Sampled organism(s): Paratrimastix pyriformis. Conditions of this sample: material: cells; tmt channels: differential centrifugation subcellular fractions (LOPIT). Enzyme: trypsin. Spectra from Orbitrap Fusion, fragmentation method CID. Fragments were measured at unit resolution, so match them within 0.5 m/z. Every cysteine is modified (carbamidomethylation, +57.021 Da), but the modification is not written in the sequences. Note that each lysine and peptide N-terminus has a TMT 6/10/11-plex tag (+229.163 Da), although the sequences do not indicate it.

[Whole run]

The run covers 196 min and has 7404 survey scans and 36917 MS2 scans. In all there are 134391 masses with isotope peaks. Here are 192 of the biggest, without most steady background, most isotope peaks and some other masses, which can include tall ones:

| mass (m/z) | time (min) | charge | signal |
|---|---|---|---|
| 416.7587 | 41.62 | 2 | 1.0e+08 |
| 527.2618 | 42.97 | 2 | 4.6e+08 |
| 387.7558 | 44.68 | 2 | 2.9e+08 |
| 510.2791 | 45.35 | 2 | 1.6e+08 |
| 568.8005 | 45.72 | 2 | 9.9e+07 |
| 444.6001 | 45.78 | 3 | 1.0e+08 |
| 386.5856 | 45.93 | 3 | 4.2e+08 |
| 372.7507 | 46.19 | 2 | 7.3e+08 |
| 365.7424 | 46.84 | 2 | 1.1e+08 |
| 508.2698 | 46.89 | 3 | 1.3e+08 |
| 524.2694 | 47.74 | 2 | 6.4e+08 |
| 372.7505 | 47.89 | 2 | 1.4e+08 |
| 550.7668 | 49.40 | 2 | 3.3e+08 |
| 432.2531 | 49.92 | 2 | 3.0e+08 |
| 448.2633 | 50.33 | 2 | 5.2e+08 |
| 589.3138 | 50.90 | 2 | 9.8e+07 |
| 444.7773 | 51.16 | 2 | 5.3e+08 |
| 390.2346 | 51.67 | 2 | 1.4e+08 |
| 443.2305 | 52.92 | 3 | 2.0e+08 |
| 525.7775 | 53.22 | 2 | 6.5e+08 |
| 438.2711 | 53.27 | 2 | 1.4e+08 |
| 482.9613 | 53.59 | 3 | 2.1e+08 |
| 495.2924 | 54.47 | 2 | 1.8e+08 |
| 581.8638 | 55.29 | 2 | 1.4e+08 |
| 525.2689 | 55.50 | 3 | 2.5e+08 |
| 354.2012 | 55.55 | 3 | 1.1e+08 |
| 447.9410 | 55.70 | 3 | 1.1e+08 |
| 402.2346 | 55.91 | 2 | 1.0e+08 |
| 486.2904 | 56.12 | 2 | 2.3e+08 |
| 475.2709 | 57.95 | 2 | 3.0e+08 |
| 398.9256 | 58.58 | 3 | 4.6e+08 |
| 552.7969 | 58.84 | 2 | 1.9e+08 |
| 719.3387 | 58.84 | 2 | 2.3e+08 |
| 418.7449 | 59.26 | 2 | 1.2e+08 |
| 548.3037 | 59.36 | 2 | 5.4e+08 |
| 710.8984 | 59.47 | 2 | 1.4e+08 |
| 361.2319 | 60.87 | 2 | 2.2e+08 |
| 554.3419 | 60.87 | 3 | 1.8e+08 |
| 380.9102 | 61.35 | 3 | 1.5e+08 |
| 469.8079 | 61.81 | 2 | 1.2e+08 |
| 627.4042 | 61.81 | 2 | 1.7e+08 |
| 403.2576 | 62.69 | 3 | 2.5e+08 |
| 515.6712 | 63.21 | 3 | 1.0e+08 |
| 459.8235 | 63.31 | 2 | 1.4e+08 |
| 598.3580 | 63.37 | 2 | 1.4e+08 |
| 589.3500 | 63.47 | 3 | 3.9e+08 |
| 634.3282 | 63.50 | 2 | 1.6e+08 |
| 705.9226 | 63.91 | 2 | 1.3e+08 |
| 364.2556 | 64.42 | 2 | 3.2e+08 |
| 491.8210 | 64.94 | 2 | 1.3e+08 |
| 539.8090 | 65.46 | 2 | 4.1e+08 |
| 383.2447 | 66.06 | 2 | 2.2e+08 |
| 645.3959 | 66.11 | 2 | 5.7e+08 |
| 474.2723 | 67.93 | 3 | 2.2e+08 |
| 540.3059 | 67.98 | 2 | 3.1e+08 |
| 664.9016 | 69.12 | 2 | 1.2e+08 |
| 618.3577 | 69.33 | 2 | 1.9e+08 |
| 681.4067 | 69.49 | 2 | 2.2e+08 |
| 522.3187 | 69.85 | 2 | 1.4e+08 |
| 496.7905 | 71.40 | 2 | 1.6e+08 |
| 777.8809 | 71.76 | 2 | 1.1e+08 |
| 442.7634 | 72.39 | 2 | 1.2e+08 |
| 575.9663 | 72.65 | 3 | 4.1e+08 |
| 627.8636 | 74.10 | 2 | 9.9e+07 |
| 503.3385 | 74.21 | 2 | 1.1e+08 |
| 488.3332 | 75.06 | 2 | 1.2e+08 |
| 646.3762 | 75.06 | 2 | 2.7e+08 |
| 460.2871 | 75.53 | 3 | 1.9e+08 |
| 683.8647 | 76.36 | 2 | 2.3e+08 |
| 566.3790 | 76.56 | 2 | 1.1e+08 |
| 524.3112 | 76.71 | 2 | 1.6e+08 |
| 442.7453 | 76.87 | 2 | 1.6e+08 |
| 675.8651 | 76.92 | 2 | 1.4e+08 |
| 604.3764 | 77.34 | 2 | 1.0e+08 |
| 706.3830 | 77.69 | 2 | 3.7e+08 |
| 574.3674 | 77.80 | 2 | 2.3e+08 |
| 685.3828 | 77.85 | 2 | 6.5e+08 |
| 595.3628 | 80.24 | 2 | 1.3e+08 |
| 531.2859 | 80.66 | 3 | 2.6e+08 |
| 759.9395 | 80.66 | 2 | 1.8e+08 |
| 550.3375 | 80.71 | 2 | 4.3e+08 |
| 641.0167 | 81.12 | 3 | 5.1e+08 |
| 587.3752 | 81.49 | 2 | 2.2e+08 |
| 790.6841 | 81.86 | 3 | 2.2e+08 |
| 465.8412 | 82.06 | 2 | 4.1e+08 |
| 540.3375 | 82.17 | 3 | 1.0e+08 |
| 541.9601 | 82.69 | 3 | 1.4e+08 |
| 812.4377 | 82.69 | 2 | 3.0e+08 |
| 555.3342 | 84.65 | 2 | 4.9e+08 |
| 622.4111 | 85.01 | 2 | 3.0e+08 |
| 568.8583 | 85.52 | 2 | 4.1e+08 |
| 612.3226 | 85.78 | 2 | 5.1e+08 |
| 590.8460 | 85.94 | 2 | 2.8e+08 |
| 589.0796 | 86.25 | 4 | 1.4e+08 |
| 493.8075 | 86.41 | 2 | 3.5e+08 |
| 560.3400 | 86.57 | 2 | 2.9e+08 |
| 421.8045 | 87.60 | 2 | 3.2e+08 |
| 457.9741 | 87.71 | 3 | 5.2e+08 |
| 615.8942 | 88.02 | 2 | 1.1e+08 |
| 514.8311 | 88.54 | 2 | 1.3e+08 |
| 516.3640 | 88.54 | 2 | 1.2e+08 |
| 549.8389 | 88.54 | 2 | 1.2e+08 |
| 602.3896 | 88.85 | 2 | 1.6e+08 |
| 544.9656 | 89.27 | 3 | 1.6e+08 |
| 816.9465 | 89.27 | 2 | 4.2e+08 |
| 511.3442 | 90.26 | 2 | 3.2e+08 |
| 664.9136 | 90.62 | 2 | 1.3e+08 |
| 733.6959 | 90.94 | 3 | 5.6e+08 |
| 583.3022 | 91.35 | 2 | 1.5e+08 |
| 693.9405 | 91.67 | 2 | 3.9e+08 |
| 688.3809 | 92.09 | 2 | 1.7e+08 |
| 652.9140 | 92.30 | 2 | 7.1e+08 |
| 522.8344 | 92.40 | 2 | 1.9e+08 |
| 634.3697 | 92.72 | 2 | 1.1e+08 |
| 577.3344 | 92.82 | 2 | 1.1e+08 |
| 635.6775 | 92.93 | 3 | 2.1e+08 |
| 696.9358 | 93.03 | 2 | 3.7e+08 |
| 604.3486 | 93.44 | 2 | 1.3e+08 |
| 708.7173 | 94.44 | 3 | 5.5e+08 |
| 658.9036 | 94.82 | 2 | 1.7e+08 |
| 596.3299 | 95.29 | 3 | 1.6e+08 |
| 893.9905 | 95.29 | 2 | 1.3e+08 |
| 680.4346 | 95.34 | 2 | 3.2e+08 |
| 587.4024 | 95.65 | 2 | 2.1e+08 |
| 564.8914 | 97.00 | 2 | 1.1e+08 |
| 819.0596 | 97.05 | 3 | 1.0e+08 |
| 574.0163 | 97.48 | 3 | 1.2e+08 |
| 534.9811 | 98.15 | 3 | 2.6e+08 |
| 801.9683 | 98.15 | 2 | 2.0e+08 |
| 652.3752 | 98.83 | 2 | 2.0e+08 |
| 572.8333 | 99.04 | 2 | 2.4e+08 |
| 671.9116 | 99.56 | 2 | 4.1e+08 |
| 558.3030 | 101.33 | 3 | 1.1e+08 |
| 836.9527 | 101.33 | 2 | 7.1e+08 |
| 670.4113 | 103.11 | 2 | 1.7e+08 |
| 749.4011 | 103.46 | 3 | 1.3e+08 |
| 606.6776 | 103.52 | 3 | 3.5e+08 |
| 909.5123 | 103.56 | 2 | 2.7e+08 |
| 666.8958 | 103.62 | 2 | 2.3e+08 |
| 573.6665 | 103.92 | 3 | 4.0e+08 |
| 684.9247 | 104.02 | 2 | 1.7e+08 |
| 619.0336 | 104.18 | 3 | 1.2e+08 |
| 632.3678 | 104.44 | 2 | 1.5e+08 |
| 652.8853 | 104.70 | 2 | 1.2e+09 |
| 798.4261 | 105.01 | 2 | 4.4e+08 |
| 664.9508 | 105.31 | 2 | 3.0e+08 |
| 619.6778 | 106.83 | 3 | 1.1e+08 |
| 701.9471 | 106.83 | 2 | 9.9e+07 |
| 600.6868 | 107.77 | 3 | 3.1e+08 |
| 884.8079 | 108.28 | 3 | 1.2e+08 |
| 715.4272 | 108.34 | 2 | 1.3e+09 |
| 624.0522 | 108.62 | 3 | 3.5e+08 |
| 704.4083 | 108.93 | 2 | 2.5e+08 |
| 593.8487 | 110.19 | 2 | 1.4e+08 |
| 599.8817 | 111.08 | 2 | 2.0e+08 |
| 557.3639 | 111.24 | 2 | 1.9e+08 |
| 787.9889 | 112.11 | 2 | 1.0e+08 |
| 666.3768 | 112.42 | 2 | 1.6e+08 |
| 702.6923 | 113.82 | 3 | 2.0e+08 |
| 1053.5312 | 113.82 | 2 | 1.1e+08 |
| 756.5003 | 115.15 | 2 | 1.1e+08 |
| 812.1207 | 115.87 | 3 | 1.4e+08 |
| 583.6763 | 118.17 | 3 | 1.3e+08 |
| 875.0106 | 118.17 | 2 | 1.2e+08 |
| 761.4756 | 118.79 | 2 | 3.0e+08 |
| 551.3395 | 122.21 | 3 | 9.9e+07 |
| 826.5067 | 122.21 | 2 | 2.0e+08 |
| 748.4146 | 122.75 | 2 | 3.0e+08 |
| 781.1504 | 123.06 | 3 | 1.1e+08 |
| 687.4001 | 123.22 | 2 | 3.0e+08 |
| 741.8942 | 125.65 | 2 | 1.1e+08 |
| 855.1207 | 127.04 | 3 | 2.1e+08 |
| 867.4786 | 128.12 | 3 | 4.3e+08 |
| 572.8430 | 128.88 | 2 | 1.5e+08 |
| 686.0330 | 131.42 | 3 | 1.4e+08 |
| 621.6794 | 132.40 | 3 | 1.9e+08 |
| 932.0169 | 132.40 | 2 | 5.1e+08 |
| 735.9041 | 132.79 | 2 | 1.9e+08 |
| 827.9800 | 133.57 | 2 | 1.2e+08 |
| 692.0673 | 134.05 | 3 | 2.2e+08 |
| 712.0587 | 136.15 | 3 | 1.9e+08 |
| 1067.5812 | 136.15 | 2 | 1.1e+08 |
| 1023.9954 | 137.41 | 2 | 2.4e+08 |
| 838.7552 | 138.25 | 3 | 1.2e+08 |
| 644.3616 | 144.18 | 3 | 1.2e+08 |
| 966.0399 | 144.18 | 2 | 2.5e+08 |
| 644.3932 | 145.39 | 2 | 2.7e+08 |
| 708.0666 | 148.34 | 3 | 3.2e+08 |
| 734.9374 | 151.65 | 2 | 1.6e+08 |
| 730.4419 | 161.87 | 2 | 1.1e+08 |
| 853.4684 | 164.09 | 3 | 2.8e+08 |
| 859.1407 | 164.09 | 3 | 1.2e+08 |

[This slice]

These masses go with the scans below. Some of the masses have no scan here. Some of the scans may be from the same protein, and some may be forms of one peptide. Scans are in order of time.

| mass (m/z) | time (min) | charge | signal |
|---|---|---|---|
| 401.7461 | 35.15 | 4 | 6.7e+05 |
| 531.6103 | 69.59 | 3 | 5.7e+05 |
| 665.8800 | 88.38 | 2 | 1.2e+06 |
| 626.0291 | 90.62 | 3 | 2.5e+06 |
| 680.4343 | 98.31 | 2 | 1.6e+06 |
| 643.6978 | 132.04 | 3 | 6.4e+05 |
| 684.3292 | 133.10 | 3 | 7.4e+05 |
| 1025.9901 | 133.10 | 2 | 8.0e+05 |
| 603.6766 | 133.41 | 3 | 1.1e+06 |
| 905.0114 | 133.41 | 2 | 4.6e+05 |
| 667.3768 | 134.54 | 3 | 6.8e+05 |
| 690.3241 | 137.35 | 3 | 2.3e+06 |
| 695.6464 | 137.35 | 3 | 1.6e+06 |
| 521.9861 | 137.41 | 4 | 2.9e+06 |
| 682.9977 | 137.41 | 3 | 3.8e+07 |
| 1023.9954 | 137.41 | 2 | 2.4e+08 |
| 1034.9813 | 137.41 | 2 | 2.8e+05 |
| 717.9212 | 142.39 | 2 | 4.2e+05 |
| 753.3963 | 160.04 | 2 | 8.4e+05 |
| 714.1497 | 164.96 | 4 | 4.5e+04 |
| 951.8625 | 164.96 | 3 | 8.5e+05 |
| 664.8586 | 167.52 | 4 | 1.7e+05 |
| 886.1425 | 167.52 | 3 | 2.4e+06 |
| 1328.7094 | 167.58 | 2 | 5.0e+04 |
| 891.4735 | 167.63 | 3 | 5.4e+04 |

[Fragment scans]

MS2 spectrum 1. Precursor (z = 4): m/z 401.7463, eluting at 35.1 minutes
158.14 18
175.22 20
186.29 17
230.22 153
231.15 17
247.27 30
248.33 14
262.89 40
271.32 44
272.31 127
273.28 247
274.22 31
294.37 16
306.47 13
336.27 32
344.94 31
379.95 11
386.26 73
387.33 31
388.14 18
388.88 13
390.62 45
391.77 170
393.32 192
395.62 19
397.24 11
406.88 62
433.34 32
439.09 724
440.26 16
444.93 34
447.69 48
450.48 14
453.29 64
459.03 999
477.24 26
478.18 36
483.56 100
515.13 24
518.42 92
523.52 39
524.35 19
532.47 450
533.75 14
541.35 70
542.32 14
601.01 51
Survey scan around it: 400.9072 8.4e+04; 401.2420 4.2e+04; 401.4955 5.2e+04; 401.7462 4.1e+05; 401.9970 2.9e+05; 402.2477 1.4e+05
Leading candidate: no reliable match

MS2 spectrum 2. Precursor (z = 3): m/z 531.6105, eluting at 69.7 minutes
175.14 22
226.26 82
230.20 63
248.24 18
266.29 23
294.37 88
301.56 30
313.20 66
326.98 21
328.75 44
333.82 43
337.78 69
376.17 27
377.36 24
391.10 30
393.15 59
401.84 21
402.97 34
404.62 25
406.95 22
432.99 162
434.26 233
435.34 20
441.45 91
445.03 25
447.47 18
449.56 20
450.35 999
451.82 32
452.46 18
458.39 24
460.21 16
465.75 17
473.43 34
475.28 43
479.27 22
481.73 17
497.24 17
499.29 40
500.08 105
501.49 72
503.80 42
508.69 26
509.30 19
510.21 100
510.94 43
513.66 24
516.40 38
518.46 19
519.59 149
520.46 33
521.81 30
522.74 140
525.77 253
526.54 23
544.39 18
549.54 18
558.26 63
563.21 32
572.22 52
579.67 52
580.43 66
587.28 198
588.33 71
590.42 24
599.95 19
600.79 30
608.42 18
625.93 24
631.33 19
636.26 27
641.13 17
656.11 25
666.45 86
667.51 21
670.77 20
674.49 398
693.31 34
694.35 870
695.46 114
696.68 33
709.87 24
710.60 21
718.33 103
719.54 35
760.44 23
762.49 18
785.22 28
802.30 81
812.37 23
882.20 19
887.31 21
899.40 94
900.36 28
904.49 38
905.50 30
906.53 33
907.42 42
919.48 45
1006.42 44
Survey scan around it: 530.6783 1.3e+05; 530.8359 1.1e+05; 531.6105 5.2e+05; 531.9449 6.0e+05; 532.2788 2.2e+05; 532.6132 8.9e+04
Leading candidate: FGPYPQSHGFAR (very high)
Peak assignments: 175.14 [y(1)+] | 587.28 [y(5)+] | 294.37 [y(5)++] | 337.78 [y(6)++] | 802.30 [y(7)+] | 899.40 [y(8)+] | 434.26 [b(2)+] | 694.35 [b(4)+] | 919.48 [b(6)+] | 1006.42 [b(7)+] | 674.49 [b(10)++] | 709.87 [b(11)++] | 376.17 [y(3)-NH3+] | 441.45 [y(8)-H2O++] | 522.74 [y(9)-H2O++] | 450.35 [y(8)++ or y(4)+] | 525.77 [precursor-H2O+++] | 435.34 [b(2)+ 13C] | 588.33 [y(5)+ 13C] | 695.46 [b(4)+ 13C] | 900.36 [y(8)+ 13C]

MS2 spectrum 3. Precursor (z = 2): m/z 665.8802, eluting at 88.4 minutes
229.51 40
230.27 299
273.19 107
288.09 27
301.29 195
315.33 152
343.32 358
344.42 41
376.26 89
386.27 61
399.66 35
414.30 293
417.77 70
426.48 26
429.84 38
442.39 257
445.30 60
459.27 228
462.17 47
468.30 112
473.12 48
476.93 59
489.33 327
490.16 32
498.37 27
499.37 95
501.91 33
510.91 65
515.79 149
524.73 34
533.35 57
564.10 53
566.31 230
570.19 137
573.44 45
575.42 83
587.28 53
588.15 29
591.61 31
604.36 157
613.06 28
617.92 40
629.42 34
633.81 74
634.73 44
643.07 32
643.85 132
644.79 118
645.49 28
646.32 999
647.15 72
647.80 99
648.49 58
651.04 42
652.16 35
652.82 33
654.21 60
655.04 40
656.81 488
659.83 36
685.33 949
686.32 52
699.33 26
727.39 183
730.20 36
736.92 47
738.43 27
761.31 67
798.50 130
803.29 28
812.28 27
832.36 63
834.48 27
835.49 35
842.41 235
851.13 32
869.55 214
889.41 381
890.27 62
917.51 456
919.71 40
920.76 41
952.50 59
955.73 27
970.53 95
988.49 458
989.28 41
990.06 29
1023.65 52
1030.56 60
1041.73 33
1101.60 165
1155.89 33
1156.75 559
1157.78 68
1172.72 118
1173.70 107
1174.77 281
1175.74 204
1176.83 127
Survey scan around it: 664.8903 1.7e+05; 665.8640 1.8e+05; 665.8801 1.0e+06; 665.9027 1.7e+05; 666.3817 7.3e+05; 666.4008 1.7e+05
Leading candidate: LVGADLATADR (very high)
Peak assignments: 462.17 [y(4)+] | 533.35 [y(5)+] | 646.32 [y(6)+] | 761.31 [y(7)+] | 832.36 [y(8)+] | 889.41 [y(9)+] | 988.49 [y(10)+] | 343.32 [b(1)+] | 442.39 [b(2)+] | 499.37 [b(3)+] | 570.19 [b(4)+] | 685.33 [b(5)+] | 798.50 [b(6)+] | 869.55 [b(7)+] | 970.53 [b(8)+] | 1041.73 [b(9)+] | 1156.75 [b(10)+] | 273.19 [y(2)-NH3+] | 952.50 [b(8)-H2O+] | 1023.65 [b(9)-H2O+] | 315.33 [a(1)+] | 414.30 [a(2)+] | 656.81 [precursor-H2O++] | 647.15 [y(6)+ 13C] | 686.32 [b(5)+ 13C] | 890.27 [y(9)+ 13C] | 1157.78 [b(10)+ 13C]

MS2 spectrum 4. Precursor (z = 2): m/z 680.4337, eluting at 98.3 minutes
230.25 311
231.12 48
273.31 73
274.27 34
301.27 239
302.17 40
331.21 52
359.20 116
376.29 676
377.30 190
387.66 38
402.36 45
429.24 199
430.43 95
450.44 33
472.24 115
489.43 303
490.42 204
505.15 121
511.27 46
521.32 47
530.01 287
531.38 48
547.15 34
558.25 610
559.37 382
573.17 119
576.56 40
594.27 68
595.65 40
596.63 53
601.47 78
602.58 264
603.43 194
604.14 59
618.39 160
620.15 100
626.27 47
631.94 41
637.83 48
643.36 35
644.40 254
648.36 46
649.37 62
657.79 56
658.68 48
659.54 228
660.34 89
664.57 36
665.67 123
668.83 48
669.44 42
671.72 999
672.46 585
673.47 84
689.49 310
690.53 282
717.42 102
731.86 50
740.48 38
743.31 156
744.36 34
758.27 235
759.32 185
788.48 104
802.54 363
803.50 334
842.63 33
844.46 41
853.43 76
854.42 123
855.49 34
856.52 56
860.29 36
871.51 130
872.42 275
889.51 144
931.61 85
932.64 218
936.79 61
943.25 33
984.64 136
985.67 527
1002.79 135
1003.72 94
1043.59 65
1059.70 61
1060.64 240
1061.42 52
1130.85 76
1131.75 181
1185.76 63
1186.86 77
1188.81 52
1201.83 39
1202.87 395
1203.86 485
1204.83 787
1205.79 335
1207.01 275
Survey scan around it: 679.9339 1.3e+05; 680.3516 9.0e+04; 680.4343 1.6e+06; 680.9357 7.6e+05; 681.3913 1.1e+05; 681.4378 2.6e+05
Leading candidate: AQEISLLK (very high)
Peak assignments: 376.29 [y(1)+] | 489.43 [y(2)+] | 602.58 [y(3)+] | 689.49 [y(4)+] | 802.54 [y(5)+] | 931.61 [y(6)+] | 1059.70 [y(7)+] | 301.27 [b(1)+] | 429.24 [b(2)+] | 558.25 [b(3)+] | 758.27 [b(5)+] | 871.51 [b(6)+] | 984.64 [b(7)+] | 359.20 [y(1)-NH3+] | 740.48 [b(5)-H2O+] | 853.43 [b(6)-H2O+] | 854.42 [b(6)-NH3+] | 273.31 [a(1)+] | 671.72 [precursor-H2O++] | 377.30 [y(1)+ 13C] | 855.49 [b(6)-NH3+ 13C]

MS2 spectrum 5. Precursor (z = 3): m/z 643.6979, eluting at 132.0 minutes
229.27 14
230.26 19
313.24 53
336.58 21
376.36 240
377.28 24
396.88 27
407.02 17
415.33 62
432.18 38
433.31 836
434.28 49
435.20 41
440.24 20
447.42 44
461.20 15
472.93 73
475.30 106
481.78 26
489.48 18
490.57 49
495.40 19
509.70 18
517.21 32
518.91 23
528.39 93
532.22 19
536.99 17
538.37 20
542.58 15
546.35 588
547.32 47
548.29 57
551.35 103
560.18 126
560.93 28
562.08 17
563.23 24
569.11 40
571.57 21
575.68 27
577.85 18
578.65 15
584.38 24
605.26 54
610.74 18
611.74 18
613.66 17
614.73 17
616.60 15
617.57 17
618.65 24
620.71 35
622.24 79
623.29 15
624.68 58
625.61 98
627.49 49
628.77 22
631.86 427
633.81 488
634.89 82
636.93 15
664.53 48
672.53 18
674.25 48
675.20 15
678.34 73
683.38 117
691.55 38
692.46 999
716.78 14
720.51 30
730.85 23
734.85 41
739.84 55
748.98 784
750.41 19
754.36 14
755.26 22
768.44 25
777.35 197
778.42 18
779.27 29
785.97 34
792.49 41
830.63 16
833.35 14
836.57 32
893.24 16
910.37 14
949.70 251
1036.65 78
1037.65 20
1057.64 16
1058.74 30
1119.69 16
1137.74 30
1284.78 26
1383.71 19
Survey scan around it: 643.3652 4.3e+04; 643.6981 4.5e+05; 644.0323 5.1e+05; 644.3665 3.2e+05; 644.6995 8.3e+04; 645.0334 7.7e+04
Leading candidate: SSIFDGLSTM(+15.99)VIGK (very high)
Peak assignments: 376.36 [y(1)+] | 433.31 [y(2)+] | 546.35 [y(3)+] | 792.49 [y(5)+] | 396.88 [y(5)++] | 447.42 [y(6)++] | 664.53 [b(4)+] | 836.57 [b(6)+] | 949.70 [b(7)+] | 475.30 [b(7)++] | 1036.65 [b(8)+] | 518.91 [b(8)++] | 1137.74 [b(9)+] | 1284.78 [b(10)+] | 692.46 [b(11)++] | 748.98 [b(12)++] | 777.35 [b(13)++] | 415.33 [y(2)-H2O+] | 528.39 [y(3)-H2O+] | 627.49 [y(4)-H2O+] | 560.18 [b(9)-H2O++] | 683.38 [b(11)-H2O++] | 633.81 [y(10)++ or b(10)-H2O++] | 377.28 [y(1)+ 13C] | 434.28 [y(2)+ 13C] | 1037.65 [b(8)+ 13C]

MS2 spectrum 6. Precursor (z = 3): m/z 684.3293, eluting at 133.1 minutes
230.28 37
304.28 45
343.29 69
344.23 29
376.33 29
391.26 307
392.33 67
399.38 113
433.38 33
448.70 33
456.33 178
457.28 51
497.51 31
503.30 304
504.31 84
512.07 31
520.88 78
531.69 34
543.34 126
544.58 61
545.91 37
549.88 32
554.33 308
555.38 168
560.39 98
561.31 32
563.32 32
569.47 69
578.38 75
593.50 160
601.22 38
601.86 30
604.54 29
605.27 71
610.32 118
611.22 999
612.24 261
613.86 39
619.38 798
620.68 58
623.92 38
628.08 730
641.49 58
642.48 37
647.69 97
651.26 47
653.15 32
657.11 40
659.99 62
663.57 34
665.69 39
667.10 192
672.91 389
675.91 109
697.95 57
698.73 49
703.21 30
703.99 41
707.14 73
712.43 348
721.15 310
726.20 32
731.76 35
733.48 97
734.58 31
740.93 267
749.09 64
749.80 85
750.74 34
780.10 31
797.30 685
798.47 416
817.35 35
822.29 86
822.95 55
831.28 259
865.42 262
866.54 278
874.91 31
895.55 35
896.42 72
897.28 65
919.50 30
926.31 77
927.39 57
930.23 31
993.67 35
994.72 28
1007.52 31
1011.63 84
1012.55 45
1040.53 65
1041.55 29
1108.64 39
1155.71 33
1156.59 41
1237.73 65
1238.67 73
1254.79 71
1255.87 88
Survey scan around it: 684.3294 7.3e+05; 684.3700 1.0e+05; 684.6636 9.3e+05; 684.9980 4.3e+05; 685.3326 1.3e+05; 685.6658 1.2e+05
Leading candidate: ILSW(+3.99)YDNEWGYSER (high)
Peak assignments: 304.28 [y(2)+] | 391.26 [y(3)+] | 554.33 [y(4)+] | 611.22 [y(5)+] | 797.30 [y(6)+] | 399.38 [y(6)++] | 926.31 [y(7)+] | 1040.53 [y(8)+] | 520.88 [y(8)++] | 578.38 [y(9)++] | 343.29 [b(1)+] | 456.33 [b(2)+] | 543.34 [b(3)+] | 733.48 [b(4)+] | 896.42 [b(5)+] | 1011.63 [b(6)+] | 563.32 [b(7)++] | 628.08 [b(8)++] | 721.15 [b(9)++] | 749.80 [b(10)++] | 831.28 [b(11)++] | 865.42 [b(12)-H2O++] | 392.33 [y(3)+ 13C] | 457.28 [b(2)+ 13C] | 612.24 [y(5)+ 13C] | 734.58 [b(4)+ 13C] | 927.39 [y(7)+ 13C] | 1012.55 [b(6)+ 13C] | 1041.55 [y(8)+ 13C]

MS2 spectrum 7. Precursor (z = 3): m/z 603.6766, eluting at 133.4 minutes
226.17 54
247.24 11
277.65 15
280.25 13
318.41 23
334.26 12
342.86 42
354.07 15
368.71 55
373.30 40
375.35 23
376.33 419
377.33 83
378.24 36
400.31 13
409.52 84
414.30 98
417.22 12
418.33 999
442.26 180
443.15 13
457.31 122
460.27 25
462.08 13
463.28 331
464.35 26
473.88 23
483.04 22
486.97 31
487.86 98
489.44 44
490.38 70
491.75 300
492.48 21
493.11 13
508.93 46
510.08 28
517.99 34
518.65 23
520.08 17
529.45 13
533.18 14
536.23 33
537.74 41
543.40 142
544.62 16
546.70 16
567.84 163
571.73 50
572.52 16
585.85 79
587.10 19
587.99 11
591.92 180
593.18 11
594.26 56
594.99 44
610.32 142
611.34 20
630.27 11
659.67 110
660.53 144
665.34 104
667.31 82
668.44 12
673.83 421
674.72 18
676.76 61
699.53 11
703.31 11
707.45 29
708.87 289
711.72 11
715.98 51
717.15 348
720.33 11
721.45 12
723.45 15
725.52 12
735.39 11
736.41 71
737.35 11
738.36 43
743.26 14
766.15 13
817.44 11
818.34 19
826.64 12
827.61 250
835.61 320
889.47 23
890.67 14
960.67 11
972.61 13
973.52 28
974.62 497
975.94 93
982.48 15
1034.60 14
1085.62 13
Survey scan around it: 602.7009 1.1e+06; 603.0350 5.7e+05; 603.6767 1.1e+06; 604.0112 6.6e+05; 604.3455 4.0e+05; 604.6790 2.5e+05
Leading candidate: GGIPLCFPQFSK (very high)
Peak assignments: 376.33 [y(1)+] | 463.28 [y(2)+] | 610.32 [y(3)+] | 738.36 [y(4)+] | 835.61 [y(5)+] | 418.33 [y(5)++] | 491.75 [y(6)++] | 457.31 [b(3)+] | 667.31 [b(5)+] | 827.61 [b(6)+] | 414.30 [b(6)++] | 974.62 [b(7)+] | 487.86 [b(7)++] | 673.83 [b(10)++] | 717.15 [b(11)++] | 665.34 [b(10)-H2O++ or b(10)-NH3++] | 377.33 [y(1)+ 13C] | 464.35 [y(2)+ 13C] | 611.34 [y(3)+ 13C] | 668.44 [b(5)+ 13C]

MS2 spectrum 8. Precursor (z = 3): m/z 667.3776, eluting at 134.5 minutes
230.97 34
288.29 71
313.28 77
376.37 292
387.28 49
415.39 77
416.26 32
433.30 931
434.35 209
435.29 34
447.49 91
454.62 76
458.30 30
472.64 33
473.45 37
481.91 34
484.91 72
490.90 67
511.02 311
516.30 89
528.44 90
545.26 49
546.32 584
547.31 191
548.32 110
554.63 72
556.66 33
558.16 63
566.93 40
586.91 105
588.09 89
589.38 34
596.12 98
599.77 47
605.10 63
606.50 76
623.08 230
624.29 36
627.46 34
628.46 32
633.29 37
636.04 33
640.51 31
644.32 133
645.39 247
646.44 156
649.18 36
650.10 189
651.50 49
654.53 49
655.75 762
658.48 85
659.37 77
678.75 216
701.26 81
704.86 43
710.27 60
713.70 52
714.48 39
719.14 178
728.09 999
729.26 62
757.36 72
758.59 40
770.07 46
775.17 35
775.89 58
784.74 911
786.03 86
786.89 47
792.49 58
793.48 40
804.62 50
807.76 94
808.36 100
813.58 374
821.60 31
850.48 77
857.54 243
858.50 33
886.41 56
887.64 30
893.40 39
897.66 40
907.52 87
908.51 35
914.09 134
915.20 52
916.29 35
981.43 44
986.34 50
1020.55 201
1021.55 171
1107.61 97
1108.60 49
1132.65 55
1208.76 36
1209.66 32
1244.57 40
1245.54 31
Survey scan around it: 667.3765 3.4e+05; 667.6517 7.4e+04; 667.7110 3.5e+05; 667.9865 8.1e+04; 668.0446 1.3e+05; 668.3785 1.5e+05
Against scan 5, this peptide measures about 71.04 Da heavier. The peaks in common include that scan's y(1)+, y(2)+, y(3)+, y(5)+ and y(6)++. Moved by the same mass, divided by the ion's charge: that scan's b(6)+ to 907.52 (b(7)+ here), b(7)+ to 1020.55 (b(8)+ here), b(7)++ to 511.02 (b(8)++ here), b(8)+ to 1107.61 (b(9)+ here), b(9)+ to 1208.76 (b(10)+ here).
Leading candidate: ASSIFDGLSTM(+15.99)VIGK (very high)
Peak assignments: 376.37 [y(1)+] | 433.30 [y(2)+] | 546.32 [y(3)+] | 645.39 [y(4)+] | 792.49 [y(5)+] | 447.49 [y(6)++] | 490.90 [y(7)++] | 907.52 [b(7)+] | 1020.55 [b(8)+] | 511.02 [b(8)++] | 1107.61 [b(9)+] | 1208.76 [b(10)+] | 678.75 [b(11)++] | 728.09 [b(12)++] | 784.74 [b(13)++] | 528.44 [y(3)-H2O+] | 627.46 [y(4)-H2O+] | 719.14 [b(12)-H2O++] | 434.35 [y(2)+ 13C] | 908.51 [b(7)+ 13C] | 1108.60 [b(9)+ 13C] | 1209.66 [b(10)+ 13C]

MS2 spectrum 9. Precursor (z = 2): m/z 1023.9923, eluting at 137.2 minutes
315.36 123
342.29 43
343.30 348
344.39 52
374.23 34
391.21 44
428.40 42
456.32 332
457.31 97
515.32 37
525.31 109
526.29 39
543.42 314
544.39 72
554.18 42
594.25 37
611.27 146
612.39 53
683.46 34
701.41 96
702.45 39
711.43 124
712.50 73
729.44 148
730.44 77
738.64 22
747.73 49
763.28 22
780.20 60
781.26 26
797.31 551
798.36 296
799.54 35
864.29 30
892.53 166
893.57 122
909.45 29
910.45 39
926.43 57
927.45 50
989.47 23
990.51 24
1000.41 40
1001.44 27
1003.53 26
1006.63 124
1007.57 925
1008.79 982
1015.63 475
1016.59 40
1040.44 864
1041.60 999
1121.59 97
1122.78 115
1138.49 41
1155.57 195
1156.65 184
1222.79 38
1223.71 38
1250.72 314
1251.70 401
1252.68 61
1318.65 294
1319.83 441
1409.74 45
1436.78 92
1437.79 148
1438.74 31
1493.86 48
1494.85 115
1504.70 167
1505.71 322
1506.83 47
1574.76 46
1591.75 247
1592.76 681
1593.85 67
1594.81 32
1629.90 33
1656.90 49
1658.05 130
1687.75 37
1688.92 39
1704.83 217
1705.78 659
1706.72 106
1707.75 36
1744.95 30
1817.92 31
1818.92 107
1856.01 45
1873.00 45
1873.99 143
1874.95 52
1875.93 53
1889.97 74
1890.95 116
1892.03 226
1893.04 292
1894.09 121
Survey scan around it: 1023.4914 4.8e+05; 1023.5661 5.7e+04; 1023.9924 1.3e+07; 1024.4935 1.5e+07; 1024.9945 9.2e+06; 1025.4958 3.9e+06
Against scan 6, this peptide measures about 4.00 Da lighter. Recurring here: scan 6's b(2)+, b(3)+, y(3)+, y(4)+, y(5)+, y(6)+, y(7)+ and y(8)+. Shifted by that mass: that scan's b(4)+ to 729.44, b(5)+ to 892.53, b(6)+ to 1007.57.
Leading candidate: ILSWYDNEWGYSER (very high)
Peak assignments: 391.21 [y(3)+] | 554.18 [y(4)+] | 611.27 [y(5)+] | 797.31 [y(6)+] | 926.43 [y(7)+] | 1040.44 [y(8)+] | 1155.57 [y(9)+] | 1318.65 [y(10)+] | 1504.70 [y(11)+] | 1591.75 [y(12)+] | 1704.83 [y(13)+] | 343.30 [b(1)+] | 456.32 [b(2)+] | 543.42 [b(3)+] | 729.44 [b(4)+] | 892.53 [b(5)+] | 1007.57 [b(6)+] | 1121.59 [b(7)+] | 1250.72 [b(8)+] | 1436.78 [b(9)+] | 1493.86 [b(10)+] | 1656.90 [b(11)+] | 1873.00 [b(13)+] | 374.23 [y(3)-NH3+] | 594.25 [y(5)-NH3+] | 909.45 [y(7)-NH3+] | 1138.49 [y(9)-NH3+] | 1574.76 [y(12)-NH3+] | 1687.75 [y(13)-NH3+] | 525.31 [b(3)-H2O+] | 711.43 [b(4)-H2O+] | 989.47 [b(6)-H2O+] | 1856.01 [b(13)-NH3+] | 315.36 [a(1)+] | 428.40 [a(2)+] | 515.32 [a(3)+] | 701.41 [a(4)+] | 457.31 [b(2)+ 13C] | 526.29 [b(3)-H2O+ 13C] | 544.39 [b(3)+ 13C] | 612.39 [y(5)+ 13C] | 712.50 [b(4)-H2O+ 13C] | 730.44 [b(4)+ 13C] | 798.36 [y(6)+ 13C] | 893.57 [b(5)+ 13C] | 1688.92 [y(13)-NH3+ 13C]

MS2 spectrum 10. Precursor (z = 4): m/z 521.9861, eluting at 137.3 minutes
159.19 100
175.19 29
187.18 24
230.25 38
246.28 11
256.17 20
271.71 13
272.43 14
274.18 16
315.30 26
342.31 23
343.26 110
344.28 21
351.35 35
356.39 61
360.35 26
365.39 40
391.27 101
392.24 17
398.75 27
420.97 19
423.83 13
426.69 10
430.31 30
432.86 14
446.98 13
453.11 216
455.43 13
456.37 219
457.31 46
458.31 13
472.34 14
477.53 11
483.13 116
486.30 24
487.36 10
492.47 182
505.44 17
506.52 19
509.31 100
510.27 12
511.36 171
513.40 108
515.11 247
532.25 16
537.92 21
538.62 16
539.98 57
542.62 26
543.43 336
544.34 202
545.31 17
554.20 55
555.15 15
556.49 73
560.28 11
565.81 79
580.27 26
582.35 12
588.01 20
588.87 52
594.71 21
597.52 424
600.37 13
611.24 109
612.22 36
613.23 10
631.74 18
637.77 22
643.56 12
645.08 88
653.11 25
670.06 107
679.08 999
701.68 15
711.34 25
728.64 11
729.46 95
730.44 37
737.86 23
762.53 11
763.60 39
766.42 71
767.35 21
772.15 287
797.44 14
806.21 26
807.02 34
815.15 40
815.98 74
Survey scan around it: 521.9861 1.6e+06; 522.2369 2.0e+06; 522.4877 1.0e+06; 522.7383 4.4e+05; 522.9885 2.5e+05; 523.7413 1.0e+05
Relative to scan 9, the neutral mass is about 37.95 Da heavier. Shared peaks include scan 9's b(1)+, b(2)+, b(3)+, b(4)+, y(3)+, y(4)+ and y(5)+.
Leading candidate: ILSWYDNEWGYSER with a calcium ion in place of two protons (+37.947 Da) (unlocalised) (high)
Peak assignments: 175.19 [y(1)+] | 391.27 [y(3)+] | 554.20 [y(4)+] | 611.24 [y(5)+] | 483.13 [y(7)++] | 597.52 [y(9)++] | 679.08 [y(10)++] | 772.15 [y(11)++] | 343.26 [b(1)+] | 456.37 [b(2)+] | 543.43 [b(3)+] | 729.46 [b(4)+] | 645.08 [b(8)++] | 737.86 [b(9)++] | 766.42 [b(10)++] | 315.30 [a(1)+] | 159.19 [immonium W] | 392.24 [y(3)+ 13C] | 457.31 [b(2)+ 13C] | 555.15 [y(4)+ 13C] | 612.22 [y(5)+ 13C] | 730.44 [b(4)+ 13C]

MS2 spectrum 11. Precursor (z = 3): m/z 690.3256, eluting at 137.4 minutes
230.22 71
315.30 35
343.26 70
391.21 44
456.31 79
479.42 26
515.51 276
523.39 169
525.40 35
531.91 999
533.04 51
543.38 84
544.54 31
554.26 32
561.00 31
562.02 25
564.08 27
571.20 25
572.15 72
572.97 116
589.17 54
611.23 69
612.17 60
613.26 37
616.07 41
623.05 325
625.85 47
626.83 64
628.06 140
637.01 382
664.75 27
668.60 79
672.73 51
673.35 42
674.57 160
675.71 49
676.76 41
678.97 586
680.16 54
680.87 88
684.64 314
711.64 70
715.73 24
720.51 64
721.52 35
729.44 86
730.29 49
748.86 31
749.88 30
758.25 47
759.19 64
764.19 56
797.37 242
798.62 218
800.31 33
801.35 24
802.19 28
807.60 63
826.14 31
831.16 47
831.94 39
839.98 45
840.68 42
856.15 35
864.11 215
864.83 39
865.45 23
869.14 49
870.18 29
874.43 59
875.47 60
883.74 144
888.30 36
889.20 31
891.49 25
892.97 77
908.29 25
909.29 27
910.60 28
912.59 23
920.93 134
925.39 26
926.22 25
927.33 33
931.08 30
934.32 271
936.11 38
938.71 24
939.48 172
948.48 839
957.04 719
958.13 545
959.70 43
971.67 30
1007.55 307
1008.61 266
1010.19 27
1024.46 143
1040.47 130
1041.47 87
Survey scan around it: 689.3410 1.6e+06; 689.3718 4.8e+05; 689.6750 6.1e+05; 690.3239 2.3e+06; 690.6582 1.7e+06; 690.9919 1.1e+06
Compared with scan 9, this peptide measures about 21.98 Da heavier. Shared peaks include that scan's b(2)+, b(3)+, b(4)+, b(6)+, y(3)+, y(4)+, y(5)+ and y(6)+. Moved by the same mass: that scan's y(7)+ to 948.48.
Leading candidate: ILSWYDNEWGYSER + a sodium ion in place of a proton (+21.982 Da) (site open) (high)
Peak assignments: 391.21 [y(3)+] | 554.26 [y(4)+] | 611.23 [y(5)+] | 797.37 [y(6)+] | 948.48 [y(7)+] | 531.91 [y(8)++] | 864.11 [y(13)++] | 343.26 [b(1)+] | 456.31 [b(2)+] | 543.38 [b(3)+] | 729.44 [b(4)+] | 1007.55 [b(6)+] | 637.01 [b(8)++] | 883.74 [b(12)++] | 628.06 [b(8)-H2O++] | 315.30 [a(1)+] | 515.51 [a(3)+] | 684.64 [precursor-H2O+++] | 544.54 [b(3)+ 13C] | 730.29 [b(4)+ 13C]

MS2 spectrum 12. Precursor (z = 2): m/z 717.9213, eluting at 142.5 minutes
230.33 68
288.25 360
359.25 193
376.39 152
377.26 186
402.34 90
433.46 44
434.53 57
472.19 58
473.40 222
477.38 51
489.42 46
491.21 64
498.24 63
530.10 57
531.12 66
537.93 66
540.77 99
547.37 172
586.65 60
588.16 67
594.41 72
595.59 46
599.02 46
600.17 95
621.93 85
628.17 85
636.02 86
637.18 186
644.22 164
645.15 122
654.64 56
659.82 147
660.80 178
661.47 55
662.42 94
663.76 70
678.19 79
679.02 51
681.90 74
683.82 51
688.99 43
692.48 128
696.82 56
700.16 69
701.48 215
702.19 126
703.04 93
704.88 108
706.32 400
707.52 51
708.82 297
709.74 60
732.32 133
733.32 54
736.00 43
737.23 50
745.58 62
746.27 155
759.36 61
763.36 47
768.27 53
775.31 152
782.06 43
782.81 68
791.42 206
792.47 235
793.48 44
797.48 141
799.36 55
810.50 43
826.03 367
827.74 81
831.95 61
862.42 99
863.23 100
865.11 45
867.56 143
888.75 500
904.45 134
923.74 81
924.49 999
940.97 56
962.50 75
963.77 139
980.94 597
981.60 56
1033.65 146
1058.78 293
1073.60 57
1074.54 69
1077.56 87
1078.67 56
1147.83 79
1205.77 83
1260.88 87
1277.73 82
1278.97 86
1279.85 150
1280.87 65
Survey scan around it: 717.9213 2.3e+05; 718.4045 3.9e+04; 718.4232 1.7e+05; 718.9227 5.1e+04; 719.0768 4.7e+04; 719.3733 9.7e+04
Leading candidate: FGLIMIENLR (very high)
Peak assignments: 288.25 [y(2)+] | 402.34 [y(3)+] | 644.22 [y(5)+] | 775.31 [y(6)+] | 888.75 [y(7)+] | 1058.78 [y(9)+] | 377.26 [b(1)+] | 547.37 [b(3)+] | 791.42 [b(5)+] | 904.45 [b(6)+] | 1033.65 [b(7)+] | 1147.83 [b(8)+] | 1260.88 [b(9)+] | 708.82 [precursor-H2O++]

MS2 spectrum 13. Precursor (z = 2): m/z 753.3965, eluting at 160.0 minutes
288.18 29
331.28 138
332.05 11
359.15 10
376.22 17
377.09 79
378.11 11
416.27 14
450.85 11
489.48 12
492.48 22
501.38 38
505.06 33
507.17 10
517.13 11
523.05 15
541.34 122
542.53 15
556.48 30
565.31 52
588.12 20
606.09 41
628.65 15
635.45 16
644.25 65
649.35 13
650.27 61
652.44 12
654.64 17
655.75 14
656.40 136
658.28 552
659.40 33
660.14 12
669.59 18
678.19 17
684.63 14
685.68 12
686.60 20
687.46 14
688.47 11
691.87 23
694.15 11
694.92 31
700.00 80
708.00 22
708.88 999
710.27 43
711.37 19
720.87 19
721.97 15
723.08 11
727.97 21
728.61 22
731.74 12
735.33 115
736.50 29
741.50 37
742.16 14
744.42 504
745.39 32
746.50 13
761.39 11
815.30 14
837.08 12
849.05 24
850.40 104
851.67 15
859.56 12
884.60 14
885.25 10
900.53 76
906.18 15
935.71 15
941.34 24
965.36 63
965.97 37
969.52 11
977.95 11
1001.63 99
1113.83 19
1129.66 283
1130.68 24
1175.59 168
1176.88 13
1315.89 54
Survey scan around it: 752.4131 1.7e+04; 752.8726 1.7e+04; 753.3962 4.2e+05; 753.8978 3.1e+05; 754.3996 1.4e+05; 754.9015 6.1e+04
Leading candidate: TPLDPFTQWTA (very high)
Peak assignments: 377.09 [y(3)+] | 850.40 [y(7)+] | 965.36 [y(8)+] | 1175.59 [y(10)+] | 331.28 [b(1)+] | 541.34 [b(3)+] | 656.40 [b(4)+] | 900.53 [b(6)+] | 1001.63 [b(7)+] | 1129.66 [b(8)+] | 735.33 [y(6)-H2O+] | 744.42 [precursor-H2O++] | 378.11 [y(3)+ 13C] | 542.53 [b(3)+ 13C] | 736.50 [y(6)-H2O+ 13C] | 1130.68 [b(8)+ 13C]

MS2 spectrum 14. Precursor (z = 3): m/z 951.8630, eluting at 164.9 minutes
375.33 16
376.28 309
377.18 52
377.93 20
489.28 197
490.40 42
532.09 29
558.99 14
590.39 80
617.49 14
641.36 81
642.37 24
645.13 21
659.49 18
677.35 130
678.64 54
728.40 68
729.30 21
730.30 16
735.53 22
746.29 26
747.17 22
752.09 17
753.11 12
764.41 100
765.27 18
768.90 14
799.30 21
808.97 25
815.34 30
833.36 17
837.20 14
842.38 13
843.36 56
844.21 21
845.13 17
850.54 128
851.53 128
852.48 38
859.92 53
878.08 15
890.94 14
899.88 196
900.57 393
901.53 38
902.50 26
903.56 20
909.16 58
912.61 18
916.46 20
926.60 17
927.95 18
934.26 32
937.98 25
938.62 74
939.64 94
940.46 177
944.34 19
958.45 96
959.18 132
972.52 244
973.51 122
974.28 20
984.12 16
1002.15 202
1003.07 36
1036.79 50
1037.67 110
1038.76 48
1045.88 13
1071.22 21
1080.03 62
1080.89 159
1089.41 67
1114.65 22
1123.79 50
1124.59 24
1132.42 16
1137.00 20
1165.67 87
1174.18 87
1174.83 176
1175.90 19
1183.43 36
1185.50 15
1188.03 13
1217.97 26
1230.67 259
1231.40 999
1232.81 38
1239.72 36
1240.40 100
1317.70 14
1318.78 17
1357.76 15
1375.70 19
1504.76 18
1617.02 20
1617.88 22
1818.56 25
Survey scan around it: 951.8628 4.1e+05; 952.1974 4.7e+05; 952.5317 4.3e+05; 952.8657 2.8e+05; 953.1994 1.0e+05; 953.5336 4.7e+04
Leading candidate: LCNILEPFTGELTVVSSSSTIK (very high)
Peak assignments: 376.28 [y(1)+] | 489.28 [y(2)+] | 590.39 [y(3)+] | 677.35 [y(4)+] | 764.41 [y(5)+] | 851.53 [y(6)+] | 938.62 [y(7)+] | 1037.67 [y(8)+] | 843.36 [b(5)+] | 972.52 [b(6)+] | 1317.70 [b(9)+] | 808.97 [b(12)++] | 909.16 [b(14)++] | 958.45 [b(15)++] | 1002.15 [b(16)++] | 1239.72 [b(21)++] | 850.54 [b(13)-H2O++] | 899.88 [b(14)-H2O++] | 1080.03 [b(18)-H2O++] | 1174.18 [b(20)-H2O++] | 1230.67 [b(21)-H2O++] | 377.18 [y(1)+ 13C] | 490.40 [y(2)+ 13C] | 765.27 [y(5)+ 13C] | 844.21 [b(5)+ 13C] | 852.48 [y(6)+ 13C] | 973.51 [b(6)+ 13C] | 1038.76 [y(8)+ 13C]

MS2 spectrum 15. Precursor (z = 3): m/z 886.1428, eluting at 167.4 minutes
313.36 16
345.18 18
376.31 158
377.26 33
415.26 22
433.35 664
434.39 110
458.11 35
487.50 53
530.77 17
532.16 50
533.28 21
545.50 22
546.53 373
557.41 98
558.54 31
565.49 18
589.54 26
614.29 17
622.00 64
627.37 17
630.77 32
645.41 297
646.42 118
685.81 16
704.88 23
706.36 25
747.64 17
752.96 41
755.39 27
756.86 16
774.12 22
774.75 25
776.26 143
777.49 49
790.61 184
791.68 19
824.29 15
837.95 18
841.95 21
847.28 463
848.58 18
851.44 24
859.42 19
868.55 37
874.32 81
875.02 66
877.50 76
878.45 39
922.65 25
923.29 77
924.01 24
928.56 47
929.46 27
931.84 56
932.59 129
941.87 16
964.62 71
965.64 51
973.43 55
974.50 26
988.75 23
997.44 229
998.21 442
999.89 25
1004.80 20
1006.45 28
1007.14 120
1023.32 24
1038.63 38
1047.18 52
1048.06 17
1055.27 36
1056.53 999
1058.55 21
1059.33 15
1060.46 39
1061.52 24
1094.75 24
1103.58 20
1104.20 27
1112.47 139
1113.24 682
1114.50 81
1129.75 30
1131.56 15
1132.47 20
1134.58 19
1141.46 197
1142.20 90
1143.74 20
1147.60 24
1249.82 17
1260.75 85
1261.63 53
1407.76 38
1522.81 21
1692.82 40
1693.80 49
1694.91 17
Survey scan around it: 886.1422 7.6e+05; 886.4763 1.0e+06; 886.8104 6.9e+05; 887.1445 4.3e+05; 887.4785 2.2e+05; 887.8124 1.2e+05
Against scan 8, this peptide measures about 656.30 Da heavier. Recurring here: that scan's y(1)+, y(2)+, y(3)+ and y(4)+. Shifted by that mass, divided by the ion's charge: scan 8's b(13)++ to 1112.47 (b(19)++ here).
Leading candidate: DIVGCQASSIFDGLSTMVIGK (very high)
Peak assignments: 376.31 [y(1)+] | 433.35 [y(2)+] | 546.53 [y(3)+] | 645.41 [y(4)+] | 776.26 [y(5)+] | 877.50 [y(6)+] | 964.62 [y(7)+] | 1249.82 [y(10)+] | 755.39 [y(12)++] | 557.41 [b(3)+] | 973.43 [b(7)+] | 1060.46 [b(8)+] | 1147.60 [b(9)+] | 1260.75 [b(10)+] | 1407.76 [b(11)+] | 1522.81 [b(12)+] | 790.61 [b(13)++] | 1692.82 [b(14)+] | 847.28 [b(14)++] | 1112.47 [b(19)++] | 1141.46 [b(20)++] | 752.96 [b(12)-H2O++] | 997.44 [b(17)-H2O++] | 377.26 [y(1)+ 13C] | 434.39 [y(2)+ 13C] | 558.54 [b(3)+ 13C] | 646.42 [y(4)+ 13C] | 878.45 [y(6)+ 13C] | 965.64 [y(7)+ 13C] | 974.50 [b(7)+ 13C] | 1061.52 [b(8)+ 13C] | 1261.63 [b(10)+ 13C] | 1693.80 [b(14)+ 13C]

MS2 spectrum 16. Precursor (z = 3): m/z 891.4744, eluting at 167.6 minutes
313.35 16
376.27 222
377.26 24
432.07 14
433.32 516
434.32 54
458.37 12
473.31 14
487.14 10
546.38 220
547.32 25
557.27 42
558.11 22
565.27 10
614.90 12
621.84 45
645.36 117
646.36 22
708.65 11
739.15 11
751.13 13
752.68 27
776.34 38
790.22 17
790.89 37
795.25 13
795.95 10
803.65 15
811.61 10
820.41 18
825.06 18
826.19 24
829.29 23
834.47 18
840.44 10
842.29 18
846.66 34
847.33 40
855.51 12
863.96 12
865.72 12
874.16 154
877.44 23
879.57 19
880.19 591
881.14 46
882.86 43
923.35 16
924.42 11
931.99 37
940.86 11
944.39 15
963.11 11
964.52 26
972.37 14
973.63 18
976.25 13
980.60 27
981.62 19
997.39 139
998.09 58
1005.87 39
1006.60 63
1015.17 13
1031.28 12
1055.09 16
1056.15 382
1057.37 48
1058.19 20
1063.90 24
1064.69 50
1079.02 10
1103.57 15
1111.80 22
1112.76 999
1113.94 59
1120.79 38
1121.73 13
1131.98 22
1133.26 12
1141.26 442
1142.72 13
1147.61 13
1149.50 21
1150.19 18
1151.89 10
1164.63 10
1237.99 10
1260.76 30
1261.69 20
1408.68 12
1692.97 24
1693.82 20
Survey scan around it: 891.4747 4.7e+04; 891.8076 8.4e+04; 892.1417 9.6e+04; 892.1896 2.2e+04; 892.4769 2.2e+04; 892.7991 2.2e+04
Compared with scan 15, the neutral mass is about 15.99 Da heavier. Shared peaks include scan 15's b(3)+, b(10)+, b(14)+, y(1)+, y(2)+, y(3)+ and y(4)+. Shifted by that mass, divided by the ion's charge: scan 15's b(19)++ to 1120.79, y(7)+ to 980.60.
Leading candidate: DIVGCQASSIFDGLSTM(+15.99)VIGK (very high)
Peak assignments: 376.27 [y(1)+] | 433.32 [y(2)+] | 546.38 [y(3)+] | 645.36 [y(4)+] | 980.60 [y(7)+] | 557.27 [b(3)+] | 1260.76 [b(10)+] | 1692.97 [b(14)+] | 1120.79 [b(19)++] | 621.84 [b(10)-H2O++] | 931.99 [b(16)-H2O++] | 377.26 [y(1)+ 13C] | 434.32 [y(2)+ 13C] | 646.36 [y(4)+ 13C] | 981.62 [y(7)+ 13C] | 1261.69 [b(10)+ 13C] | 1693.82 [b(14)+ 13C]

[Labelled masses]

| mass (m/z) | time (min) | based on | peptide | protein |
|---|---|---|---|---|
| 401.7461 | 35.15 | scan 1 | not assigned | - |
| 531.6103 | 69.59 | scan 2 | FGPYPQSHGFAR | glucose-6-phosphate 1-epimerase (A0ABQ8UCI7) |
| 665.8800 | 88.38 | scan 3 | LVGADLATADR | Leucine carboxyl methyltransferase 1 (A0ABQ8U8S8) |
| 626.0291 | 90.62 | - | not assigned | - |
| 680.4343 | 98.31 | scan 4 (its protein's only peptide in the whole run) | AQEISLLK | Uncharacterized protein (A0ABQ8UE11) (rests on one peptide) |
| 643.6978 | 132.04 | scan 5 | SSIFDGLSTM(+15.99)VIGK | GAPDH3 |
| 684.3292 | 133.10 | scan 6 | ILSW(+3.99)YDNEWGYSER | GAPDH3 |
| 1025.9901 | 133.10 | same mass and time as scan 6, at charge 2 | ILSW(+3.99)YDNEWGYSER | GAPDH3 |
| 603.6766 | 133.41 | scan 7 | GGIPLCFPQFSK | glucose-6-phosphate 1-epimerase (A0ABQ8UCI7) |
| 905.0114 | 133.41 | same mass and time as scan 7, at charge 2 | GGIPLCFPQFSK | glucose-6-phosphate 1-epimerase (A0ABQ8UCI7) |
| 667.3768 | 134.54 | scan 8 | ASSIFDGLSTM(+15.99)VIGK | GAPDH3 |
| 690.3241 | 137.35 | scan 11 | ILSWYDNEWGYSER with a sodium ion in place of a proton (+21.982 Da); the site is not settled | GAPDH3 |
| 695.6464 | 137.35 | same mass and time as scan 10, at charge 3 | ILSWYDNEWGYSER and a calcium ion in place of two protons (+37.947 Da), position not fixed by the fragments | GAPDH3 |
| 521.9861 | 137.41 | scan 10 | ILSWYDNEWGYSER with a calcium ion in place of two protons (+37.947 Da) (unlocalised) | GAPDH3 |
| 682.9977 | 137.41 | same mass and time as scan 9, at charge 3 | ILSWYDNEWGYSER | GAPDH3 |
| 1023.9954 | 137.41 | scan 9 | ILSWYDNEWGYSER | GAPDH3 |
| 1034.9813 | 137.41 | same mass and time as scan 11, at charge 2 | ILSWYDNEWGYSER plus a sodium ion in place of a proton (+21.982 Da), site not determined | GAPDH3 |
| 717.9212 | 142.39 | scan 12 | FGLIMIENLR | Leucine carboxyl methyltransferase 1 (A0ABQ8U8S8) |
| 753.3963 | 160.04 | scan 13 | TPLDPFTQWTA | Down syndrome critical region protein 3 (DSCR3) (A0ABQ8UVG4) |
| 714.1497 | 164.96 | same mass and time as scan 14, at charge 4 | LCNILEPFTGELTVVSSSSTIK | Down syndrome critical region protein 3 (DSCR3) (A0ABQ8UVG4) |
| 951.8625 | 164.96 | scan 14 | LCNILEPFTGELTVVSSSSTIK | Down syndrome critical region protein 3 (DSCR3) (A0ABQ8UVG4) |
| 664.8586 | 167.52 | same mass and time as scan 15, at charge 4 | DIVGCQASSIFDGLSTMVIGK | GAPDH3 |
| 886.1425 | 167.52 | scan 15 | DIVGCQASSIFDGLSTMVIGK | GAPDH3 |
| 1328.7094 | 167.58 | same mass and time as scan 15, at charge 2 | DIVGCQASSIFDGLSTMVIGK | GAPDH3 |
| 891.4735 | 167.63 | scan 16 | DIVGCQASSIFDGLSTM(+15.99)VIGK | GAPDH3 |

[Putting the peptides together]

- Scans 2 and 7: 2 peptides of glucose-6-phosphate 1-epimerase (PAPYR_7627, A0ABQ8UCI7). These scans cover residues 68-91 of its 304 residues.
- Scans 3 and 12: 2 peptides of Leucine carboxyl methyltransferase 1 (PAPYR_9271, A0ABQ8U8S8). These scans cover residues 86-96 and 161-170 of its 255 residues.
- Scans 5, 6, 8, 9, 10, 11, 15 and 16: 4 peptides of Glyceraldehyde-3-phosphate dehydrogenase (GAPDH3, A0SNX1). These scans cover residues 299-319 and 324-337 of its 351 residues.
- Scans 13 and 14: 2 peptides of Down syndrome critical region protein 3 (DSCR3) (PAPYR_66, A0ABQ8UVG4). These scans cover residues 218-239 and 327-337 of its 337 residues.